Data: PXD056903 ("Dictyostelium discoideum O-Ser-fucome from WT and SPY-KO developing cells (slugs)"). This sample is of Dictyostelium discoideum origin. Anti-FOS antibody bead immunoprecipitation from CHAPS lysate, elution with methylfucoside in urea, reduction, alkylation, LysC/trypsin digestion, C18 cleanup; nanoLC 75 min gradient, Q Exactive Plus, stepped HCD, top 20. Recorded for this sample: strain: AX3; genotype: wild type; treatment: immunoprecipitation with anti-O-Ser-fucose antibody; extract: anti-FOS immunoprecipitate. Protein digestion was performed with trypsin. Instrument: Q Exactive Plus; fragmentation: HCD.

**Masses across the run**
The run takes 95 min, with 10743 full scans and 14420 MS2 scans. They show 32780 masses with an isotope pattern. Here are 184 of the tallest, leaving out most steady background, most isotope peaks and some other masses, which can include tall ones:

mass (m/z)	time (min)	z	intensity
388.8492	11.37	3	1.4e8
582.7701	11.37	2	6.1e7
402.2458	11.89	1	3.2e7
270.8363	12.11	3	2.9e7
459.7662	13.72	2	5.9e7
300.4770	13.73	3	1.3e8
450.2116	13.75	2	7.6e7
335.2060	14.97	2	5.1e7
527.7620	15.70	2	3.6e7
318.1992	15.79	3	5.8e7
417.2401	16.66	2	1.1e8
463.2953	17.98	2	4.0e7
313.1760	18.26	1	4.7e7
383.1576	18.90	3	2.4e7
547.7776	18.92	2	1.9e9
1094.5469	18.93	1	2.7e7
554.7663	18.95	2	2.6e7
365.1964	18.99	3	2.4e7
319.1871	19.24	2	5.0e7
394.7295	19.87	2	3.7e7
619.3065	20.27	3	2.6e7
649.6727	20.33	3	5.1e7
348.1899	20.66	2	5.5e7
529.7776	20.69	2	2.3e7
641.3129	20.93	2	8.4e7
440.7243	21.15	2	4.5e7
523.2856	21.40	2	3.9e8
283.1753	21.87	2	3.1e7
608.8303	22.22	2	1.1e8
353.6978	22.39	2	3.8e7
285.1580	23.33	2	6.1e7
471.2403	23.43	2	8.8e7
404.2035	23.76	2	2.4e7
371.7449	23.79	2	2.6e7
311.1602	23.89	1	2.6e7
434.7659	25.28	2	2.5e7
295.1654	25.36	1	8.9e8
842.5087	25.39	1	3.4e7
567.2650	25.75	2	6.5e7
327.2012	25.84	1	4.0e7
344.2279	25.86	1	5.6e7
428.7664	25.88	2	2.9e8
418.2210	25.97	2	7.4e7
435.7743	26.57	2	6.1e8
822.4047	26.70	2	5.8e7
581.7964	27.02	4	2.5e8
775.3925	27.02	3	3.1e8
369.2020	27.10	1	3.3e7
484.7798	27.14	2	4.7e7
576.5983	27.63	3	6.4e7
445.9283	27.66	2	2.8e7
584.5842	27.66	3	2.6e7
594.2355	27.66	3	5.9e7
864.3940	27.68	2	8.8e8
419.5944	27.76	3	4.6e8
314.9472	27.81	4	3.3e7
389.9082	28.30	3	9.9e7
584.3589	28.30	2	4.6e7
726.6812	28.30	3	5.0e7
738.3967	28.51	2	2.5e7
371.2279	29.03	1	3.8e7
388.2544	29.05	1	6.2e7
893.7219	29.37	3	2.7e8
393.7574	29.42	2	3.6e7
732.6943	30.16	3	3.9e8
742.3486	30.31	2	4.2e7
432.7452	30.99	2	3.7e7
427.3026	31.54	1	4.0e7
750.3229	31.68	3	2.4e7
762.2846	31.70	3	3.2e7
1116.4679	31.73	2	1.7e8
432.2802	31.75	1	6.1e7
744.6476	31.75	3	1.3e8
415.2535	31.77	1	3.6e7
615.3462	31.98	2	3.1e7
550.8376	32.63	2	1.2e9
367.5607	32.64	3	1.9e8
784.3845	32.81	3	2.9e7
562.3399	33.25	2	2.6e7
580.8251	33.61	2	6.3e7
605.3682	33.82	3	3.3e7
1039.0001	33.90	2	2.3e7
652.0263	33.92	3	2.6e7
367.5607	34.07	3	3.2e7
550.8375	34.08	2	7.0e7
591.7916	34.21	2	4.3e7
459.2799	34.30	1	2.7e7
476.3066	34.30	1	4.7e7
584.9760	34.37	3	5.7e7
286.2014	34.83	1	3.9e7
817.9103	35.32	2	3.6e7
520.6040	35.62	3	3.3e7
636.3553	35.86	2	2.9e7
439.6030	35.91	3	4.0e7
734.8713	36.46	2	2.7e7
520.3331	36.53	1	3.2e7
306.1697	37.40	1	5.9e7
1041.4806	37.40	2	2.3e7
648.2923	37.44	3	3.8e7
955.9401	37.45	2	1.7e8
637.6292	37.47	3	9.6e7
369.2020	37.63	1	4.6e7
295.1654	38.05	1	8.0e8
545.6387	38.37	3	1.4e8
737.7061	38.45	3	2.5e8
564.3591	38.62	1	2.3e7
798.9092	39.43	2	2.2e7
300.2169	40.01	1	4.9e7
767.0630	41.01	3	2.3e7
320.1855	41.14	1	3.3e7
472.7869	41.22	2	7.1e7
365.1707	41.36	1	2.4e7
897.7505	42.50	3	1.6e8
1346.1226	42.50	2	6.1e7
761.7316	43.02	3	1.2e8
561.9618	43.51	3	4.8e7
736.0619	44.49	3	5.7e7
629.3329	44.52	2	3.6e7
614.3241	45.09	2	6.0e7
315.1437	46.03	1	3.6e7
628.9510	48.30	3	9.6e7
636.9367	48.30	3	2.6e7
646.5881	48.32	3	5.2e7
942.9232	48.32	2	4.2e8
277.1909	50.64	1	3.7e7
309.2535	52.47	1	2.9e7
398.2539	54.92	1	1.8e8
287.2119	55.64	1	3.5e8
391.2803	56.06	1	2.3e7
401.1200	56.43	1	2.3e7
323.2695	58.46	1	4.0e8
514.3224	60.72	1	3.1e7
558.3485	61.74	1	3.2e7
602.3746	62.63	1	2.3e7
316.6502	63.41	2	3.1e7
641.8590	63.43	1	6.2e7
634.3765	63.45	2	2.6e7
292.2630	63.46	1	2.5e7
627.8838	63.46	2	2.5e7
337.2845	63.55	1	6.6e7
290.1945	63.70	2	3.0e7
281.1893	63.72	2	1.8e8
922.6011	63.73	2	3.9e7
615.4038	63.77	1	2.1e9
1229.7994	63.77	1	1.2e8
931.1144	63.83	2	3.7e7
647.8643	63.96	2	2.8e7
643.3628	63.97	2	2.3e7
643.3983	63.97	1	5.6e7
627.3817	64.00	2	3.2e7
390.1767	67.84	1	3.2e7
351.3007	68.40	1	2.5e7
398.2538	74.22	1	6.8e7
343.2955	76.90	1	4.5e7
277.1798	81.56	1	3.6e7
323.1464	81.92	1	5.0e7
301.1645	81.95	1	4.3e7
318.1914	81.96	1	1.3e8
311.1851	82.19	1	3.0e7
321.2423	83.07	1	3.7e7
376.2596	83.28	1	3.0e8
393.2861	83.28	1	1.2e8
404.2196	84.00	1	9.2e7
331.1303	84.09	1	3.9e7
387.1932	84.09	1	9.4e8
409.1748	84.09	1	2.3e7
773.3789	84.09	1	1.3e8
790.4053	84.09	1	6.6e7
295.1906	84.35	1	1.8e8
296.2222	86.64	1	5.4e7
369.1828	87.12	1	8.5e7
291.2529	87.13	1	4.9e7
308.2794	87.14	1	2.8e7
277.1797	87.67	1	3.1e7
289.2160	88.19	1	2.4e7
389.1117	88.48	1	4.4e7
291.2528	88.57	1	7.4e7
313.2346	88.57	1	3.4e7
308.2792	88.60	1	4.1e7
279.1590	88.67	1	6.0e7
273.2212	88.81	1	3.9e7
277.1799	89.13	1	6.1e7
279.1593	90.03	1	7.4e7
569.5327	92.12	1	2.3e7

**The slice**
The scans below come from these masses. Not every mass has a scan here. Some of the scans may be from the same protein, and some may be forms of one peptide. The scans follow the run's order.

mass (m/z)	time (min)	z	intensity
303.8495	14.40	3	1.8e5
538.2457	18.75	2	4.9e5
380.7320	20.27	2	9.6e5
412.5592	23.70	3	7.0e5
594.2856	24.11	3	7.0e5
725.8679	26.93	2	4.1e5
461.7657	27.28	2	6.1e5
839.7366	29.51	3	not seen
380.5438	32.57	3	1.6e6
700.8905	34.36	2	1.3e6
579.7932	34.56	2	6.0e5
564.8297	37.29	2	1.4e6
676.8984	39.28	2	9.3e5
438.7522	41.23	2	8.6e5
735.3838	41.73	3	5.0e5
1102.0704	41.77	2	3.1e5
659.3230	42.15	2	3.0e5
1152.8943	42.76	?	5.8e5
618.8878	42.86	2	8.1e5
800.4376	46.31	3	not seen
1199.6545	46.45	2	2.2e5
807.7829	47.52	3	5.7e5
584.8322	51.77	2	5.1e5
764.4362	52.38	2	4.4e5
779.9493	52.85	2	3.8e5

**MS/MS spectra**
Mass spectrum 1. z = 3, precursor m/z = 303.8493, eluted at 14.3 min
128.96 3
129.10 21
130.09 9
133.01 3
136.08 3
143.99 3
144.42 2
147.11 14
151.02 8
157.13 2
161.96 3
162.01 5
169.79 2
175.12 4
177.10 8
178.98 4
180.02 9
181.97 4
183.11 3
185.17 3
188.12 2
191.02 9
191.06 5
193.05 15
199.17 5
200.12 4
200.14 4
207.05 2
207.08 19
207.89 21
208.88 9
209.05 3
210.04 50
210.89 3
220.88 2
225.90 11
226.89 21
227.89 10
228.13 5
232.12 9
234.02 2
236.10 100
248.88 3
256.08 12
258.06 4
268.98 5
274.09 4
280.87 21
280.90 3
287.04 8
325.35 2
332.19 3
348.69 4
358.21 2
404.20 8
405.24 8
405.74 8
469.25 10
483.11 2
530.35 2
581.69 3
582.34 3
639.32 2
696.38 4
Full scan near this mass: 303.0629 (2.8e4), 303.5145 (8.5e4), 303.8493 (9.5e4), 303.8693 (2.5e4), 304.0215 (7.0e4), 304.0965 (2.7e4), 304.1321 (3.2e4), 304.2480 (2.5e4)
Best match: VLNLHGQK isolated at M+1
Match probability: 90%
Other candidates: none
What each peak is:
y1+: 147.11
y3+: 332.19
y4+: 469.25
y5+: 582.34
y6+: 696.38
y6++: 348.69
y7++: 405.24
y1-H2O+: 129.10
y1-NH3+: 130.09
a2+: 185.17
y7++ isotope: 405.74

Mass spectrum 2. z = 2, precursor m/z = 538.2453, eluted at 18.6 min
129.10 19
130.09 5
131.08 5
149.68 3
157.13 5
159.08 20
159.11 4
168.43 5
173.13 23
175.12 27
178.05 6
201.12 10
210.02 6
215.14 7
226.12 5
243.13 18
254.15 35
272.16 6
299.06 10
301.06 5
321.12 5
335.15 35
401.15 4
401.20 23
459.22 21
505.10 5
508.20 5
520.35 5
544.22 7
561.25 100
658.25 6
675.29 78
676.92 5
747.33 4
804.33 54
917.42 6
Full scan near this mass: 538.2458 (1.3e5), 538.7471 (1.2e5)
Best match: ASLENPEC[+57.0215]R
Match probability: 99%
Other candidates: none
What each peak is:
y1+: 175.12
y2+: 335.15
y4+: 561.25
y5+: 675.29
y6+: 804.33
y7+: 917.42
y7++: 459.22
b2+: 159.08
b3+: 272.16
b4+: 401.20
y4-NH3+: 544.22
y5-NH3+: 658.25
b3-H2O+: 254.15
a2+: 131.08
internal SL-CO: 173.13
internal SL: 201.12
internal LE-CO: 215.14
internal LE: 243.13

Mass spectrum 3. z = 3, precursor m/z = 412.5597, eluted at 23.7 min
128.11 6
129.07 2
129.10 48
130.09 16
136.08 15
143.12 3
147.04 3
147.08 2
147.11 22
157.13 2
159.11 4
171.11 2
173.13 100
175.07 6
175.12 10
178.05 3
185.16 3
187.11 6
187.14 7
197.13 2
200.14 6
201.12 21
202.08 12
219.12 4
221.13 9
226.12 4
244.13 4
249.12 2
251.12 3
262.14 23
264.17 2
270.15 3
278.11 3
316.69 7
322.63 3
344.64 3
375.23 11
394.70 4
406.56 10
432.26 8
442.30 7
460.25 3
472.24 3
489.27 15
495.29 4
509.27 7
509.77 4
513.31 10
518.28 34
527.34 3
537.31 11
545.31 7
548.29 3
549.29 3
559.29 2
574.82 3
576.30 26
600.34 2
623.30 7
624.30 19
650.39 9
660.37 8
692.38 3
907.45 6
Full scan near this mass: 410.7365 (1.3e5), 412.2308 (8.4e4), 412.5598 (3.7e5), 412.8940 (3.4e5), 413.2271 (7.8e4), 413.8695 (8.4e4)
Best match: SIKPSFSNIDK
Match probability: 99%
Other candidates: none
What each peak is:
y1+: 147.11
y2+: 262.14
y3+: 375.23
y4+: 489.27
y5+: 576.30
y8+: 907.45
y9++: 518.28
y10++: 574.82
b2+: 201.12
b5+: 513.31
b6+: 660.37
y1-H2O+: 129.10
y1-NH3+: 130.09
y2-H2O+: 244.13
y4-NH3+: 472.24
y9-H2O++: 509.27
y9-NH3++: 509.77
b5-H2O+: 495.29
a2+: 173.13
prec-H2O+++: 406.56
internal SN: 202.08

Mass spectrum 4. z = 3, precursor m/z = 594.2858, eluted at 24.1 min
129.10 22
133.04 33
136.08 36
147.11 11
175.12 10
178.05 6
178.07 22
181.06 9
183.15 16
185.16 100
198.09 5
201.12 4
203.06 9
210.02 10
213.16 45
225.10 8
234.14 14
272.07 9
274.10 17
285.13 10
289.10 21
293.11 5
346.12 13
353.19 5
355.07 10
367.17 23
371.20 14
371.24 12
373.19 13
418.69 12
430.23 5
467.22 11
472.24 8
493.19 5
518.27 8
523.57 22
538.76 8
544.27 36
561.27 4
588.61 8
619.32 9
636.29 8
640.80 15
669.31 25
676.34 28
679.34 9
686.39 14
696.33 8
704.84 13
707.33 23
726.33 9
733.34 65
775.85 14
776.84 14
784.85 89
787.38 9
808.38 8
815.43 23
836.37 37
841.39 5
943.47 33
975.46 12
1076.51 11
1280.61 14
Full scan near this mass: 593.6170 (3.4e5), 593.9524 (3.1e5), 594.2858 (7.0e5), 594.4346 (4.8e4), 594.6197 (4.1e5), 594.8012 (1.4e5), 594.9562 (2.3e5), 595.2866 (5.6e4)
Best match: VIC[+57.0215]QGFTGNQGTFHSK
Match probability: 99%
Other candidates: none
What each peak is:
y1+: 147.11
y2+: 234.14
y3+: 371.20
y4+: 518.27
y5+: 619.32
y6+: 676.34
y9+: 975.46
y10+: 1076.51
y10++: 538.76
y12+: 1280.61
y12++: 640.80
y13++: 704.84
y14++: 784.85
y14+++: 523.57
y15++: 841.39
y15+++: 561.27
b2+: 213.16
b3+: 373.19
y1-H2O+: 129.10
y3-H2O+: 353.19
y7-NH3+: 787.38
y14-H2O++: 775.85
a2+: 185.16
prec-NH3+++: 588.61
internal C[+57.0215]QG: 346.12
internal C[+57.0215]QGF: 493.19
imm(C(cam)): 133.04

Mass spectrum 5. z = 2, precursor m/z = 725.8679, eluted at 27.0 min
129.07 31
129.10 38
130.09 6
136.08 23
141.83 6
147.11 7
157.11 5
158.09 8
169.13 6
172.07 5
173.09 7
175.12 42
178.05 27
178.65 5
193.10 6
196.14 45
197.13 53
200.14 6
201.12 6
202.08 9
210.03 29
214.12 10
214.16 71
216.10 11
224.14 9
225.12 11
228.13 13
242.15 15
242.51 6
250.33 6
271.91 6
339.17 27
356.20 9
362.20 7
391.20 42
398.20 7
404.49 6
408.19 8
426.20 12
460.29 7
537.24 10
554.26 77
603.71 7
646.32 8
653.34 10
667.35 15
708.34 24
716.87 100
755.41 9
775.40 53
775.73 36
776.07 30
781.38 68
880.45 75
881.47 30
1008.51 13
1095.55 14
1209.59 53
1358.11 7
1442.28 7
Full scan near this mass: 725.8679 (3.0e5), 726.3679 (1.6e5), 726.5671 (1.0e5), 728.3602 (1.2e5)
Best match: QINSQVNIYSER
Match probability: 99%
Other candidates: none
What each peak is:
y1+: 175.12
y3+: 391.20
y4+: 554.26
y5+: 667.35
y6+: 781.38
y7+: 880.45
y8+: 1008.51
y9+: 1095.55
y10+: 1209.59
b2+: 242.15
b3+: 356.20
y1-H2O+: 157.11
y1-NH3+: 158.09
y4-NH3+: 537.24
b2-H2O+: 224.14
b2-NH3+: 225.12
b3-NH3+: 339.17
b4-NH3+: 426.20
b6-NH3+: 653.34
a2+: 214.16
prec-H2O++: 716.87
internal IN-CO: 200.14
internal NS: 202.08
internal VN: 214.12
internal SQ: 216.10
internal IN: 228.13
imm(Y): 136.08

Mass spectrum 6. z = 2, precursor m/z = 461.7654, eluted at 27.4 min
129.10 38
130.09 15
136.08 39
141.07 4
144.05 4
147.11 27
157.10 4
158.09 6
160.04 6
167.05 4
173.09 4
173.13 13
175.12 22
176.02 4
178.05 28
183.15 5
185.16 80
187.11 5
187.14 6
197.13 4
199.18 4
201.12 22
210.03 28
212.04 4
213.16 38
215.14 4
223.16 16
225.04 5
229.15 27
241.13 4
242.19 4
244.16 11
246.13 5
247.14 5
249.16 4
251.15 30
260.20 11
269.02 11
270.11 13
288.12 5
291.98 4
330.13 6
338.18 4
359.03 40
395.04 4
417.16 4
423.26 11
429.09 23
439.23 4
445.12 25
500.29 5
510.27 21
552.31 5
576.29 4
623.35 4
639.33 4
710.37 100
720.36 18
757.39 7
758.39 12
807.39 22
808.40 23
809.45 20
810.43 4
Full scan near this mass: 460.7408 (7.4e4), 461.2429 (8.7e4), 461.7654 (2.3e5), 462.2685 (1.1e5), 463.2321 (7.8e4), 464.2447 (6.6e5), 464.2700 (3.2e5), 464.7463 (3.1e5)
Best match: IVASEYLK
Match probability: 99%
Other candidates: none
What each peak is:
y1+: 147.11
y2+: 260.20
y3+: 423.26
y4+: 552.31
y5+: 639.33
y6+: 710.37
y7+: 809.45
b2+: 213.16
y1-H2O+: 129.10
y1-NH3+: 130.09
y2-H2O+: 242.19
a2+: 185.16
internal ASE-H2O: 270.11
internal ASE: 288.12
imm(Y): 136.08

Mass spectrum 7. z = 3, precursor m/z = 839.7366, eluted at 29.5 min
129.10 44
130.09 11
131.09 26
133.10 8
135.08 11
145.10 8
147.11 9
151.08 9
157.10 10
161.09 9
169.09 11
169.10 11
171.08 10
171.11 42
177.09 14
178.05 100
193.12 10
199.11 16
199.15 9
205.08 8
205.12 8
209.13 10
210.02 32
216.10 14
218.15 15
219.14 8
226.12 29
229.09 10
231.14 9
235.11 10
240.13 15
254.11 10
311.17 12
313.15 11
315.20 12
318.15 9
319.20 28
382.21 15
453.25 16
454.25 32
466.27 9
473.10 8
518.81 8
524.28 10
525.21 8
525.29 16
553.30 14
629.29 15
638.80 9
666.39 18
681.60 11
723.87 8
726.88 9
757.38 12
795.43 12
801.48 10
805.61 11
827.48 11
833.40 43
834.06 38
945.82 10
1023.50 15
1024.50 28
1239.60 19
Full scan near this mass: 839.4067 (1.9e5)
Best match: TPQSSQKPSSFTSENNELSFTAK isolated at M+2
Match probability: 98%
Other candidates: none
What each peak is:
y1+: 147.11
y2+: 218.15
y3+: 319.20
y4+: 466.27
y5+: 553.30
y6+: 666.39
y7+: 795.43
y9+: 1023.50
y11+: 1239.60
b2+: 199.11
b6+: 629.29
b7+: 757.38
b12++: 638.80
y1-H2O+: 129.10
y1-NH3+: 130.09
a2+: 171.11
prec-NH3+++: 833.40
internal PQS: 313.15
y9+ isotope: 1024.50

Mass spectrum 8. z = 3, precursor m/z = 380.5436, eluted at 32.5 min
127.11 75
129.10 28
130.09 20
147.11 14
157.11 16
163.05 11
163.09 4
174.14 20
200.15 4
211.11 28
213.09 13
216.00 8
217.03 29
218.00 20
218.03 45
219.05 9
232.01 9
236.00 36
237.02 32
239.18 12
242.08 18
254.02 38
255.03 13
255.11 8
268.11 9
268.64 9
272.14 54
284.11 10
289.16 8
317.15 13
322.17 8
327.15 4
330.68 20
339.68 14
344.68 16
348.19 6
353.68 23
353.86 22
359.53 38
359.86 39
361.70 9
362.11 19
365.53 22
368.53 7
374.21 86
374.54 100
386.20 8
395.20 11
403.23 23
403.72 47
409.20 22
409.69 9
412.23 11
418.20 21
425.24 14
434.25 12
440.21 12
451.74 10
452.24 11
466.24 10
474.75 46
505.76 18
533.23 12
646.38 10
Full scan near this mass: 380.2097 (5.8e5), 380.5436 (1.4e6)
Best match: no peptide assigned

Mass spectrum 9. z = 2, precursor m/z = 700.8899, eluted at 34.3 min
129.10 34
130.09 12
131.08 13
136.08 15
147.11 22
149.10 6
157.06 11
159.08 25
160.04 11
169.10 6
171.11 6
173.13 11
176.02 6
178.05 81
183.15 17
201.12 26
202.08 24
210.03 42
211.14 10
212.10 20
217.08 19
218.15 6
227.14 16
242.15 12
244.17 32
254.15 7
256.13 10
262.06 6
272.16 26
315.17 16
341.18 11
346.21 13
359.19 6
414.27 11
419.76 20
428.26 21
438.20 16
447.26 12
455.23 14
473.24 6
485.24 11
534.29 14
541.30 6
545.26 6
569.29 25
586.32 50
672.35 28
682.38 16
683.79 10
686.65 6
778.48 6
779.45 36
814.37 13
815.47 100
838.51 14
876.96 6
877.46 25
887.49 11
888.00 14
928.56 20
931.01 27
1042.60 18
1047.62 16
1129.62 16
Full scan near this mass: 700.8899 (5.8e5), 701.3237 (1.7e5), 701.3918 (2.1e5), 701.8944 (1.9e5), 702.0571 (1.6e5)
Best match: SALSNIIPASTGAAK
Match probability: 99%
Other candidates: none
What each peak is:
y1+: 147.11
y2+: 218.15
y4+: 346.21
y5+: 447.26
y6+: 534.29
y9+: 815.47
y10+: 928.56
y11+: 1042.60
y12+: 1129.62
b2+: 159.08
b3+: 272.16
b4+: 359.19
b5+: 473.24
b6+: 586.32
y1-H2O+: 129.10
y1-NH3+: 130.09
y2-NH3+: 201.12
b3-H2O+: 254.15
b4-H2O+: 341.18
b5-H2O+: 455.23
b6-NH3+: 569.29
b7-NH3+: 682.38
a2+: 131.08
a3+: 244.17
internal PA: 169.10
internal IP-CO: 183.15
internal SN: 202.08
internal IP: 211.14
internal PAS: 256.13
internal LSN: 315.17
internal PASTGA: 485.24

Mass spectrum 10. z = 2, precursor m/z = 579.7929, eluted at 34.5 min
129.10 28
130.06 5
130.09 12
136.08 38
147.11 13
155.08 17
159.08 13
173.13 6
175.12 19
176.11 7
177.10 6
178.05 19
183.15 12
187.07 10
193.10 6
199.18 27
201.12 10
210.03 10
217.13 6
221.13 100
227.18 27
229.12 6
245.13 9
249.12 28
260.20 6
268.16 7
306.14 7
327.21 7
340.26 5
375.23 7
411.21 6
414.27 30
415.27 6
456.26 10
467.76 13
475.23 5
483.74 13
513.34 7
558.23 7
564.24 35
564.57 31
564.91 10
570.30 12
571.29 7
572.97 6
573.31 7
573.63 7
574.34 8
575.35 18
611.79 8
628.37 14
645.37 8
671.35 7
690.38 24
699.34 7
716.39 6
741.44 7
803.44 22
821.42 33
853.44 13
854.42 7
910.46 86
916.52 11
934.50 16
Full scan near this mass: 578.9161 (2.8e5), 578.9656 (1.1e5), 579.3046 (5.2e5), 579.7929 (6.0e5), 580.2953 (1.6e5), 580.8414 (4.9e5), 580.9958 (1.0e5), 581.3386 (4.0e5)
Best match: TFGYDSLTVR
Match probability: 99%
Other candidates: none
What each peak is:
y1+: 175.12
y3+: 375.23
y5+: 575.35
y6+: 690.38
y7+: 853.44
y8+: 910.46
b2+: 249.12
b3+: 306.14
a2+: 221.13
imm(Y): 136.08

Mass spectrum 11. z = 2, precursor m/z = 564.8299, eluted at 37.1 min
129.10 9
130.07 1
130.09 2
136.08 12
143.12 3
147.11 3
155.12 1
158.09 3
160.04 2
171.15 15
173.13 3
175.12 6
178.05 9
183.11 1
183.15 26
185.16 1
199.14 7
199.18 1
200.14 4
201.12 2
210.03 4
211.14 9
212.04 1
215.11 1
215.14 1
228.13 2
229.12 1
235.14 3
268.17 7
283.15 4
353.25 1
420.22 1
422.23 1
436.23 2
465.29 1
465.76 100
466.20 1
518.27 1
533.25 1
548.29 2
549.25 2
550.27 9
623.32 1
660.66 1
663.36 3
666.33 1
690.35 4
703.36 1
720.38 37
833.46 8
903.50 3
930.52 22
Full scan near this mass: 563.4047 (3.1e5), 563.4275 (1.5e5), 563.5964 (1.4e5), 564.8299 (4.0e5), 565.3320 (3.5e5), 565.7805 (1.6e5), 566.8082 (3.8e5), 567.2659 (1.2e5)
Best match: VVPIGINGFGR
Match probability: 99%
Other candidates: none
What each peak is:
y1+: 175.12
y4+: 436.23
y5+: 550.27
y6+: 663.36
y7+: 720.38
y8+: 833.46
y9+: 930.52
y9++: 465.76
b2+: 199.14
y1-NH3+: 158.09
y2-NH3+: 215.11
y5-NH3+: 533.25
y7-NH3+: 703.36
a2+: 171.15
internal PI-CO: 183.15
internal IN-CO: 200.14
internal PI: 211.14
internal IN: 228.13
internal PIG: 268.17

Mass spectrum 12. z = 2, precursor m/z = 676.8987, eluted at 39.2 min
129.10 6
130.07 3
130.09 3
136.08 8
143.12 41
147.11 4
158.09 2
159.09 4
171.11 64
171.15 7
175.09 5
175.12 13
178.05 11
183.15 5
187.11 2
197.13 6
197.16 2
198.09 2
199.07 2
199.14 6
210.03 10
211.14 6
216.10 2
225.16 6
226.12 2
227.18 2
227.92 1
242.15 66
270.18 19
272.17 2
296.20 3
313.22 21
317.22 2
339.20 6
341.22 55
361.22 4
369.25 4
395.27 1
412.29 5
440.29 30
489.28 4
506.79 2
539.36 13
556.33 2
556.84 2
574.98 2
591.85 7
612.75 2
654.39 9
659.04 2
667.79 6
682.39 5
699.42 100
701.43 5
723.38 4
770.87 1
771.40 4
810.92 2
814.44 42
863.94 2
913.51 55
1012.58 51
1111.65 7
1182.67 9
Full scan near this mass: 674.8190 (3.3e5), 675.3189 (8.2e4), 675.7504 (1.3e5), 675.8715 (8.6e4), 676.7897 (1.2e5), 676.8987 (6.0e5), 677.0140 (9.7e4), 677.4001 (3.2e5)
Best match: AVAVVVDPLQSVR
Match probability: 99%
Other candidates: none
What each peak is:
y1+: 175.12
y3+: 361.22
y4+: 489.28
y6+: 699.42
y7+: 814.44
y8+: 913.51
y9+: 1012.58
y9++: 506.79
y10+: 1111.65
y10++: 556.33
y11++: 591.85
b2+: 171.11
b3+: 242.15
b4+: 341.22
b5+: 440.29
b6+: 539.36
b7+: 654.39
y1-NH3+: 158.09
y6-NH3+: 682.39
a2+: 143.12
a4+: 313.22
a5+: 412.29
internal VV-CO: 171.15
internal PL-CO: 183.15
internal SV: 187.11
internal QS-H2O: 198.09
internal VV: 199.14
internal PL: 211.14
internal QS: 216.10
internal VAV: 270.18
internal PLQ: 339.20
internal VAVV: 369.25

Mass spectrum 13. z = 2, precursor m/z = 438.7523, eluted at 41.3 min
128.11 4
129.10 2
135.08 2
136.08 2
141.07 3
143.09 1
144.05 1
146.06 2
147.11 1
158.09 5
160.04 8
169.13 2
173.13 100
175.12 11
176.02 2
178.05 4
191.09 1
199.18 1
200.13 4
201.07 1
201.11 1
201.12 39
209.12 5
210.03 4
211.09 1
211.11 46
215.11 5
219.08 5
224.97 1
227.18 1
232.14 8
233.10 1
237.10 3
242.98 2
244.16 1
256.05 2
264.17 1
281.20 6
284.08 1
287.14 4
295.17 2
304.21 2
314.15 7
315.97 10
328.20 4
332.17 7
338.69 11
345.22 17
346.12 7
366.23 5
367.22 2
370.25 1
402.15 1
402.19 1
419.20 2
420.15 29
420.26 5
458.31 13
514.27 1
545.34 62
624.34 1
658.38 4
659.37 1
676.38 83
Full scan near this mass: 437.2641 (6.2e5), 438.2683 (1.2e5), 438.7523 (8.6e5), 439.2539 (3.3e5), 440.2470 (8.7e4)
Best match: SLMSLLGR
Match probability: 99%
Other candidates: none
What each peak is:
y1+: 175.12
y2+: 232.14
y3+: 345.22
y4+: 458.31
y5+: 545.34
y6+: 676.38
y6++: 338.69
b2+: 201.12
b3+: 332.17
b4+: 419.20
y1-NH3+: 158.09
y2-NH3+: 215.11
y3-NH3+: 328.20
y6-H2O+: 658.38
b3-H2O+: 314.15
b5-H2O+: 514.27
a2+: 173.13
internal MS-CO: 191.09
internal LL-CO: 199.18
internal MS-H2O: 201.07
internal MS: 219.08
internal LL: 227.18

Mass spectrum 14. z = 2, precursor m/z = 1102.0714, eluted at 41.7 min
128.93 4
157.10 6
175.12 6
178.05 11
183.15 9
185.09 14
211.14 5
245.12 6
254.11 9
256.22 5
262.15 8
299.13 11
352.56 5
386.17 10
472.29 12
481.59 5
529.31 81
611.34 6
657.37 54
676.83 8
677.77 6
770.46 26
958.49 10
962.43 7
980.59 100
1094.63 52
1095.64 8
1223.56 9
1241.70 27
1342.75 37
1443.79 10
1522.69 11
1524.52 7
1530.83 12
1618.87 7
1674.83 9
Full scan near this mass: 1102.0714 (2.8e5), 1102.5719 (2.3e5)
Best match: LSSPSNSSTTFNPLLQGPISR
Match probability: 99%
Other candidates: none
What each peak is:
y1+: 175.12
y2+: 262.15
y4+: 472.29
y5+: 529.31
y6+: 657.37
y7+: 770.46
y9+: 980.59
y10+: 1094.63
y11+: 1241.70
y12+: 1342.75
y13+: 1443.79
y14+: 1530.83
y18++: 958.49
b10+: 962.43
b12+: 1223.56
b16+: 1674.83
y2-NH3+: 245.12
internal SP-CO: 157.10
internal PL-CO: 183.15
internal SP: 185.09
internal PL: 211.14
internal PSN: 299.13
internal SPSN: 386.17

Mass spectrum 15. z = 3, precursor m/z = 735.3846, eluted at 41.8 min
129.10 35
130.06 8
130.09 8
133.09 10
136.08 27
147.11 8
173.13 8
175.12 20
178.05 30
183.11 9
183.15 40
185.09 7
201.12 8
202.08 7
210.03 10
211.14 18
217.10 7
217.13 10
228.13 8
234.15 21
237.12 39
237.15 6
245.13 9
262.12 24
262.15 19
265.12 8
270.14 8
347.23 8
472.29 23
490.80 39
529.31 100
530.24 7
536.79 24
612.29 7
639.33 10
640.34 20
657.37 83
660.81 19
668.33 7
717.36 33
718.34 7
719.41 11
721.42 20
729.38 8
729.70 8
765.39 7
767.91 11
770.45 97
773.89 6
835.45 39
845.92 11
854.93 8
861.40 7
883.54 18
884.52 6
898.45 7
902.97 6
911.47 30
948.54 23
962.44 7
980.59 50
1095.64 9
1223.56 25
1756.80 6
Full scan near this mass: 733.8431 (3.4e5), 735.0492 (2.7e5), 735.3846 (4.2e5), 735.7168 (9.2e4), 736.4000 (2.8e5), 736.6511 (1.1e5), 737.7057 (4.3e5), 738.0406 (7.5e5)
Best match: LSSPSNSSTTFNPLLQGPISR isolated at M+1
Match probability: 99%
Other candidates: none
What each peak is:
y1+: 175.12
y2+: 262.15
y4+: 472.29
y5+: 529.31
y6+: 657.37
y7+: 770.45
y8+: 883.54
y9+: 980.59
y9++: 490.80
b2+: 201.12
b9+: 861.40
b10+: 962.44
b12+: 1223.56
y2-NH3+: 245.13
y4-NH3++: 228.13
y6-NH3+: 640.34
b2-H2O+: 183.11
b3-H2O+: 270.14
a2+: 173.13
prec-NH3+++: 729.38
internal PL-CO: 183.15
internal SP: 185.09
internal SN: 202.08
internal PL: 211.14
internal FN: 262.12

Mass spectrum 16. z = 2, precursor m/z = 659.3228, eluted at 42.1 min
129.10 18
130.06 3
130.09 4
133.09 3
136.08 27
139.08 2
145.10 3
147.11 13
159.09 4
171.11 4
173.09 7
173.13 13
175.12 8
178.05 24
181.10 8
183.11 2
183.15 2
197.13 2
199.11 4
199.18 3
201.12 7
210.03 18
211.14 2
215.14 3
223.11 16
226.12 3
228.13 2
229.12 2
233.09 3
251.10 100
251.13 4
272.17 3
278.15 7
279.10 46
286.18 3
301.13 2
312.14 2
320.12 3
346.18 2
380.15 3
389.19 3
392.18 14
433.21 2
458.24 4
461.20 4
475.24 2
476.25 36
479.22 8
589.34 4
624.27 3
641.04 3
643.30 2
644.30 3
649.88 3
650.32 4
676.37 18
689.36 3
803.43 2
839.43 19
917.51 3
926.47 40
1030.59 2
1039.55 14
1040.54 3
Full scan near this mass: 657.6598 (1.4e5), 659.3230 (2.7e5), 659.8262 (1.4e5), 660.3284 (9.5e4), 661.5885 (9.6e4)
Best match: DYLSYSLPTMK
Match probability: 99%
Other candidates: none
What each peak is:
y1+: 147.11
y2+: 278.15
y4+: 476.25
y5+: 589.34
y6+: 676.37
y7+: 839.43
y8+: 926.47
y9+: 1039.55
b2+: 279.10
b3+: 392.18
b4+: 479.22
y1-H2O+: 129.10
y1-NH3+: 130.09
b4-H2O+: 461.20
b5-H2O+: 624.27
a2+: 251.10
prec-H2O++: 650.32
internal PT-CO: 171.11
internal LS-CO: 173.13
internal PT-H2O: 181.10
internal LS-H2O: 183.11
internal LP-CO: 183.15
internal PT: 199.11
internal LS: 201.12
internal LP: 211.14
imm(Y): 136.08

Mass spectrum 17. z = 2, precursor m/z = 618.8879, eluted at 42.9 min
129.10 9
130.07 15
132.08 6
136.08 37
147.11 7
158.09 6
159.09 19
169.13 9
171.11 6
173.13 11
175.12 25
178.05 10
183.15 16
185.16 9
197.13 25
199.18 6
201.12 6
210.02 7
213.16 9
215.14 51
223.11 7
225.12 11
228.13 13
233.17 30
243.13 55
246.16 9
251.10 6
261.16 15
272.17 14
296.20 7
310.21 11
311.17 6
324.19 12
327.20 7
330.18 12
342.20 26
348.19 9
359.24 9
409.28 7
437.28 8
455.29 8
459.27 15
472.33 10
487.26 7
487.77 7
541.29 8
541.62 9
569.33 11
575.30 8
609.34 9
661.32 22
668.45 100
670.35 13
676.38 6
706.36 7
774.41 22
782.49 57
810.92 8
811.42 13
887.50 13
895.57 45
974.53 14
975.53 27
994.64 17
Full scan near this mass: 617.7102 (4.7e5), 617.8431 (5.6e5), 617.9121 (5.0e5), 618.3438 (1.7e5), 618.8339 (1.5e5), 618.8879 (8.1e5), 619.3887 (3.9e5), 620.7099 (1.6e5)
Best match: ELVLNPVIIAR
Match probability: 99%
Other candidates: none
What each peak is:
y1+: 175.12
y2+: 246.16
y3+: 359.24
y4+: 472.33
y6+: 668.45
y7+: 782.49
y8+: 895.57
y9+: 994.64
b2+: 243.13
b3+: 342.20
b4+: 455.29
b5+: 569.33
y1-NH3+: 158.09
b2-H2O+: 225.12
b3-H2O+: 324.19
b4-H2O+: 437.28
a2+: 215.14
internal PV-CO: 169.13
internal LV-CO: 185.16
internal PV: 197.13
internal LV: 213.16
internal LN: 228.13
internal PVI: 310.21
internal NPV: 311.17
internal VLN: 327.20
Probably mixed in: LFSILSDGNLR (2+), giving b2+ 261.16, b3+ 348.19, y4+ 459.27, y6+ 661.32, y7+ 774.41, y8+ 887.50, y9+ 974.53

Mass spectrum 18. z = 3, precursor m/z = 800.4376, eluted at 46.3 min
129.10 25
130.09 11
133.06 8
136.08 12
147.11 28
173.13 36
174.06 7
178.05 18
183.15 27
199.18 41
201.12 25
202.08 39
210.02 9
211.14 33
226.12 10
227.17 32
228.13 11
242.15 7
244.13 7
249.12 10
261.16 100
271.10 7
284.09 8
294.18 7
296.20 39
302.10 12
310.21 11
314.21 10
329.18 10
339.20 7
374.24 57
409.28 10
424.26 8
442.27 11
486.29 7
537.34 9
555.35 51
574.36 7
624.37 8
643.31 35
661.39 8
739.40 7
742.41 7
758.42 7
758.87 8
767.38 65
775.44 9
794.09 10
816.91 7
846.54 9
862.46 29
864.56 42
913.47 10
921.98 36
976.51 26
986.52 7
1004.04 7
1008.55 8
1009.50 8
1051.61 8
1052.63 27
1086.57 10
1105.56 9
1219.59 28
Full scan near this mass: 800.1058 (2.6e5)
Best match: ILSIQPLVSNIDQNSNSSIINK isolated at M+2
Match probability: 99%
Other candidates: none
What each peak is:
y1+: 147.11
y2+: 261.16
y3+: 374.24
y5+: 574.36
y6+: 661.39
y7+: 775.44
y8+: 862.46
y9+: 976.51
y11+: 1219.59
y14++: 767.38
y15++: 816.91
y17++: 921.98
b2+: 227.17
b3+: 314.21
b5+: 555.35
b8+: 864.56
y1-H2O+: 129.10
y1-NH3+: 130.09
y2-NH3+: 244.13
y10-H2O+: 1086.57
y14-NH3++: 758.87
y17-NH3++: 913.47
b3-H2O+: 296.20
b4-H2O+: 409.28
b5-H2O+: 537.34
b8-H2O+: 846.54
a2+: 199.18
prec-NH3+++: 794.09
internal LS-CO: 173.13
internal PL-CO: 183.15
internal LS: 201.12
internal SN: 202.08
internal PL: 211.14
internal QP: 226.12
internal NI: 228.13
internal IQ: 242.15
internal PLV: 310.21
internal SIQ: 329.18
internal IQP: 339.20
internal LSIQ: 442.27
internal PLVSNI: 624.37

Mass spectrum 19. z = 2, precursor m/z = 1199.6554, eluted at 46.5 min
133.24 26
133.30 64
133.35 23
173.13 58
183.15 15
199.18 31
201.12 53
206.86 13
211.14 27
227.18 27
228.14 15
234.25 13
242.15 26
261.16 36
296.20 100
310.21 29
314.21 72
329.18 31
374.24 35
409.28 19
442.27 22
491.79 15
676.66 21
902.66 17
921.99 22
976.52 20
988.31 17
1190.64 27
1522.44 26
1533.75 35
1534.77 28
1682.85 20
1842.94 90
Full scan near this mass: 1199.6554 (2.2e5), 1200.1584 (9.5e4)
Best match: ILSIQPLVSNIDQNSNSSIINK isolated at M+1
Match probability: 90%
Other candidates: none
What each peak is:
y2+: 261.16
y3+: 374.24
y14+: 1533.75
y17+: 1842.94
y17++: 921.99
b2+: 227.18
b3+: 314.21
b3-H2O+: 296.20
b4-H2O+: 409.28
a2+: 199.18
prec-NH3++: 1190.64
internal LS-CO: 173.13
internal PL-CO: 183.15
internal LS: 201.12
internal PL: 211.14
internal NI: 228.14
internal IQ: 242.15
internal PLV: 310.21
internal SIQ: 329.18
internal LSIQ: 442.27

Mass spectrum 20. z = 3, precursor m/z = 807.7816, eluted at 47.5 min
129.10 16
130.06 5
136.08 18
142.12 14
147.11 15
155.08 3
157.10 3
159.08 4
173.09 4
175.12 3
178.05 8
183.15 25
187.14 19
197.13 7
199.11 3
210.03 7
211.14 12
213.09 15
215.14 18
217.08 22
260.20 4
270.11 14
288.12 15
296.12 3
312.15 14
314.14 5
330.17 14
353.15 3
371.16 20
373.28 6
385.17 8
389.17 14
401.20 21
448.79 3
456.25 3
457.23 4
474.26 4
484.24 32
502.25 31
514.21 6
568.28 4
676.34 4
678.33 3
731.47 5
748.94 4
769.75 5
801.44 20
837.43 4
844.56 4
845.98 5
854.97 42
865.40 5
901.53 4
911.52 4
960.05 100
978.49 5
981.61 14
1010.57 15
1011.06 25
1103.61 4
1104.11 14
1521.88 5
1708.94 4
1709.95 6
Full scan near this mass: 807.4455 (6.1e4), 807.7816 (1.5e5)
Best match: ITDATPLPDTAETIHISSLALLK isolated at M+1
Match probability: 99%
Other candidates: none
What each peak is:
y1+: 147.11
y2+: 260.20
y3+: 373.28
y3++: 187.14
y7+: 731.47
y8+: 844.56
y9+: 981.61
y14++: 748.94
y16+: 1708.94
y16++: 854.97
y17++: 911.52
y18++: 960.05
y19++: 1010.57
y21++: 1103.61
y22+++: 769.75
b2+: 215.14
b3+: 330.17
b4+: 401.20
b5+: 502.25
y1-H2O+: 129.10
y16-H2O++: 845.98
b2-H2O+: 197.13
b3-H2O+: 312.15
b5-H2O+: 484.24
a5+: 474.26
prec-H2O+++: 801.44
internal AT-H2O: 155.08
internal AT: 173.09
internal PL-CO: 183.15
internal TP: 199.11
internal PL: 211.14
internal PD: 213.09
internal TD: 217.08
internal TDA-H2O: 270.11
internal TDA: 288.12
internal PDT-H2O: 296.12
internal PDT: 314.14
internal DATP: 385.17
internal TDAT: 389.17
internal PDTAE: 514.21
y21++ isotope: 1104.11
y16+ isotope: 1709.95

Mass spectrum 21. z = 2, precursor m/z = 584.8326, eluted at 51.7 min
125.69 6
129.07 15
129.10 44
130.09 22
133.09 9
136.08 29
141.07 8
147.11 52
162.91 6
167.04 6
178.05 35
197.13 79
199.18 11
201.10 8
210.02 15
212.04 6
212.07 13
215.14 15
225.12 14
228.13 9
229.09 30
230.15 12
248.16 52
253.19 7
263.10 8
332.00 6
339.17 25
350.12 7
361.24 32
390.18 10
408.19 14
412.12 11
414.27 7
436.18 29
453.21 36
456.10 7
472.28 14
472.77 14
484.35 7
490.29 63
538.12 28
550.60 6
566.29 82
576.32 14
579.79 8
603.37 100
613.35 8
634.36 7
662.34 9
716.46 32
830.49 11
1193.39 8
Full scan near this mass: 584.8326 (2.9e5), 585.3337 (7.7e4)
Best match: [-17.0265]-QINNLLELTK
Match probability: 99%
Other candidates: none
What each peak is:
y1+: 147.11
y2+: 248.16
y3+: 361.24
y4+: 490.29
y5+: 603.37
y6+: 716.46
y7+: 830.49
y8++: 472.77
b2+: 225.12
b3+: 339.17
b4+: 453.21
b5+: 566.29
y1-H2O+: 129.10
y1-NH3+: 130.09
y2-H2O+: 230.15
y4-H2O+: 472.28
b4-NH3+: 436.18
b6-NH3+: 662.34
a2+: 197.13
prec-NH3++: 576.32
internal NN-CO: 201.10
internal LT: 215.14
internal IN: 228.13
internal NN: 229.09

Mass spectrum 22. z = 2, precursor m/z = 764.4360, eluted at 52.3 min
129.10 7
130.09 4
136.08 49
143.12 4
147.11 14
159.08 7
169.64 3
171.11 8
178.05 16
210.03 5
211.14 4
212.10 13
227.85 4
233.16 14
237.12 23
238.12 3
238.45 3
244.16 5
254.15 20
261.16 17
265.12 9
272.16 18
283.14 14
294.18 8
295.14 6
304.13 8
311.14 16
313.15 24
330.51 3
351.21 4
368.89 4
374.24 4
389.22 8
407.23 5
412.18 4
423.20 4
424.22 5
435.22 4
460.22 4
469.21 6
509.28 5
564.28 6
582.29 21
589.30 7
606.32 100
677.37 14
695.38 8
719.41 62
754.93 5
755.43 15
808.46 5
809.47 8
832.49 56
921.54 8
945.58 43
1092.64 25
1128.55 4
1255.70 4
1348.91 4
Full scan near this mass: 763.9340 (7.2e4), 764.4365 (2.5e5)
Best match: IGTYFLILPNTFK isolated at M+1
Match probability: 99%
Other candidates: none
What each peak is:
y1+: 147.11
y2+: 294.18
y4+: 509.28
y5+: 606.32
y6+: 719.41
y7+: 832.49
y8+: 945.58
y9+: 1092.64
y10+: 1255.70
b2+: 171.11
b3+: 272.16
b4+: 435.22
b5+: 582.29
b6+: 695.38
b7+: 808.46
b8+: 921.54
y1-H2O+: 129.10
y1-NH3+: 130.09
y5-NH3+: 589.30
y6-H2O++: 351.21
b3-H2O+: 254.15
b5-H2O+: 564.28
b6-H2O+: 677.37
a2+: 143.12
a3+: 244.16
a4+: 407.23
prec-H2O++: 754.93
internal GT: 159.08
internal LP: 211.14
internal PN: 212.10
internal FL-CO: 233.16
internal TY-CO: 237.12
internal FL: 261.16
internal TY: 265.12
internal YF-CO: 283.14
internal PNT-H2O: 295.14
internal YF: 311.14
internal PNT: 313.15
internal FLI: 374.24
internal YFL: 424.22
internal PNTF: 460.22
internal GTYF: 469.21
imm(Y): 136.08
prec-H2O++ isotope: 755.43
b7+ isotope: 809.47

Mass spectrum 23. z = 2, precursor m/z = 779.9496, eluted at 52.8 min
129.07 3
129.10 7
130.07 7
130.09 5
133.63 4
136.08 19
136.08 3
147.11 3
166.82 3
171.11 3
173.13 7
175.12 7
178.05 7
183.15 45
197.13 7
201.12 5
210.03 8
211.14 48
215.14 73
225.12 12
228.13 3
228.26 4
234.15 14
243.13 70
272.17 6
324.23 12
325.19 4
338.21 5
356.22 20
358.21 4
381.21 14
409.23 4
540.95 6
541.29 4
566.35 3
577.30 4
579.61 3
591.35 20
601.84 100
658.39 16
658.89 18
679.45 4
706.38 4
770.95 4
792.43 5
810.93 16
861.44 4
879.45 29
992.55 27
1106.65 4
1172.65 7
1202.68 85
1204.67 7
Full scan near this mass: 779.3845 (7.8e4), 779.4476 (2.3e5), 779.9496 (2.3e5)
Best match: EIIPLLSSNPLFSK isolated at M+1
Match probability: 99%
Other candidates: none
What each peak is:
y1+: 147.11
y2+: 234.15
y3+: 381.21
y5+: 591.35
y7+: 792.43
y8+: 879.45
y9+: 992.55
y11+: 1202.68
y11++: 601.84
y12++: 658.39
b2+: 243.13
b3+: 356.22
b5+: 566.35
b6+: 679.45
y1-H2O+: 129.10
y1-NH3+: 130.09
y8-H2O+: 861.44
b2-H2O+: 225.12
b3-H2O+: 338.21
a2+: 215.14
prec-NH3++: 770.95
internal LS-CO: 173.13
internal IP-CO: 183.15
internal LS: 201.12
internal IP: 211.14
internal IIP: 324.23
internal NPL: 325.19
internal PLF: 358.21
y12++ isotope: 658.89

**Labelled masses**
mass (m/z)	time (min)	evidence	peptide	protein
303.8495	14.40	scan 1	VLNLHGQK isolated at M+1	Uncharacterized protein (Q54XC9)
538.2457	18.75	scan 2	ASLENPEC[+57.0215]R	gpdA
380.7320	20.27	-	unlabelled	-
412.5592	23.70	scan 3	SIKPSFSNIDK	Uncharacterized protein (Q54XC9)
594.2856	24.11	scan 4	VIC[+57.0215]QGFTGNQGTFHSK	scsA
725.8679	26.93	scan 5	QINSQVNIYSER	Uncharacterized protein (Q54XC9)
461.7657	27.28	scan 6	IVASEYLK	arcD
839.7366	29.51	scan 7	TPQSSQKPSSFTSENNELSFTAK isolated at M+2	Uncharacterized protein (Q54XC9)
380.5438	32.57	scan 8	unlabelled	-
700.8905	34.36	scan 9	SALSNIIPASTGAAK	gpdA
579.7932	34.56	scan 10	TFGYDSLTVR	Uncharacterized protein (Q54XC9)
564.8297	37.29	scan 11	VVPIGINGFGR	gpdA
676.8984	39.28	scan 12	AVAVVVDPLQSVR	psmD14
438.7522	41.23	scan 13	SLMSLLGR	psmD14
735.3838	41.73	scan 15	LSSPSNSSTTFNPLLQGPISR isolated at M+1	Uncharacterized protein (Q54XC9)
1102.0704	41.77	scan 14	LSSPSNSSTTFNPLLQGPISR	Uncharacterized protein (Q54XC9)
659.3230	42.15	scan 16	DYLSYSLPTMK	Uncharacterized protein (Q54XC9)
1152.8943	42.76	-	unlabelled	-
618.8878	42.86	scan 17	ELVLNPVIIAR	arcD
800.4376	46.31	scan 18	ILSIQPLVSNIDQNSNSSIINK isolated at M+2	Uncharacterized protein (Q54XC9)
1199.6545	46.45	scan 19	ILSIQPLVSNIDQNSNSSIINK isolated at M+1	Uncharacterized protein (Q54XC9)
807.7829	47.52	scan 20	ITDATPLPDTAETIHISSLALLK isolated at M+1	psmD14
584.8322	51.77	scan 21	[-17.0265]-QINNLLELTK	psmD14
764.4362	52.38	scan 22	IGTYFLILPNTFK isolated at M+1	Uncharacterized protein (Q54XC9)
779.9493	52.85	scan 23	EIIPLLSSNPLFSK isolated at M+1	Uncharacterized protein (Q54XC9)

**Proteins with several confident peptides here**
- Scans 1, 3, 5, 7, 10, 14, 15, 16, 18, 19, 22 and 23: 10 peptides of Uncharacterized protein (DDB_G0279039, Q54XC9). These scans cover residues 5-41, 139-148, 345-365, 381-402, 529-539, 557-567, 681-693, 871-882 and 937-944 of its 961 residues.
- Scans 2, 9 and 11: 3 peptides of Glyceraldehyde-3-phosphate dehydrogenase (gpdA, Q94469). These scans cover residues 2-12, 20-28 and 200-214 of its 335 residues.
- Scans 6 and 17: 2 peptides of Actin-related protein 2/3 complex subunit 4 (arcD, O96625). These scans cover residues 45-55 and 159-166 of its 169 residues.
- Scans 12, 13, 20 and 21: 4 peptides of 26S proteasome non-ATPase regulatory subunit 14 (psmD14, Q86IJ1). These scans cover residues 4-11, 18-40, 140-152 and 241-250 of its 306 residues.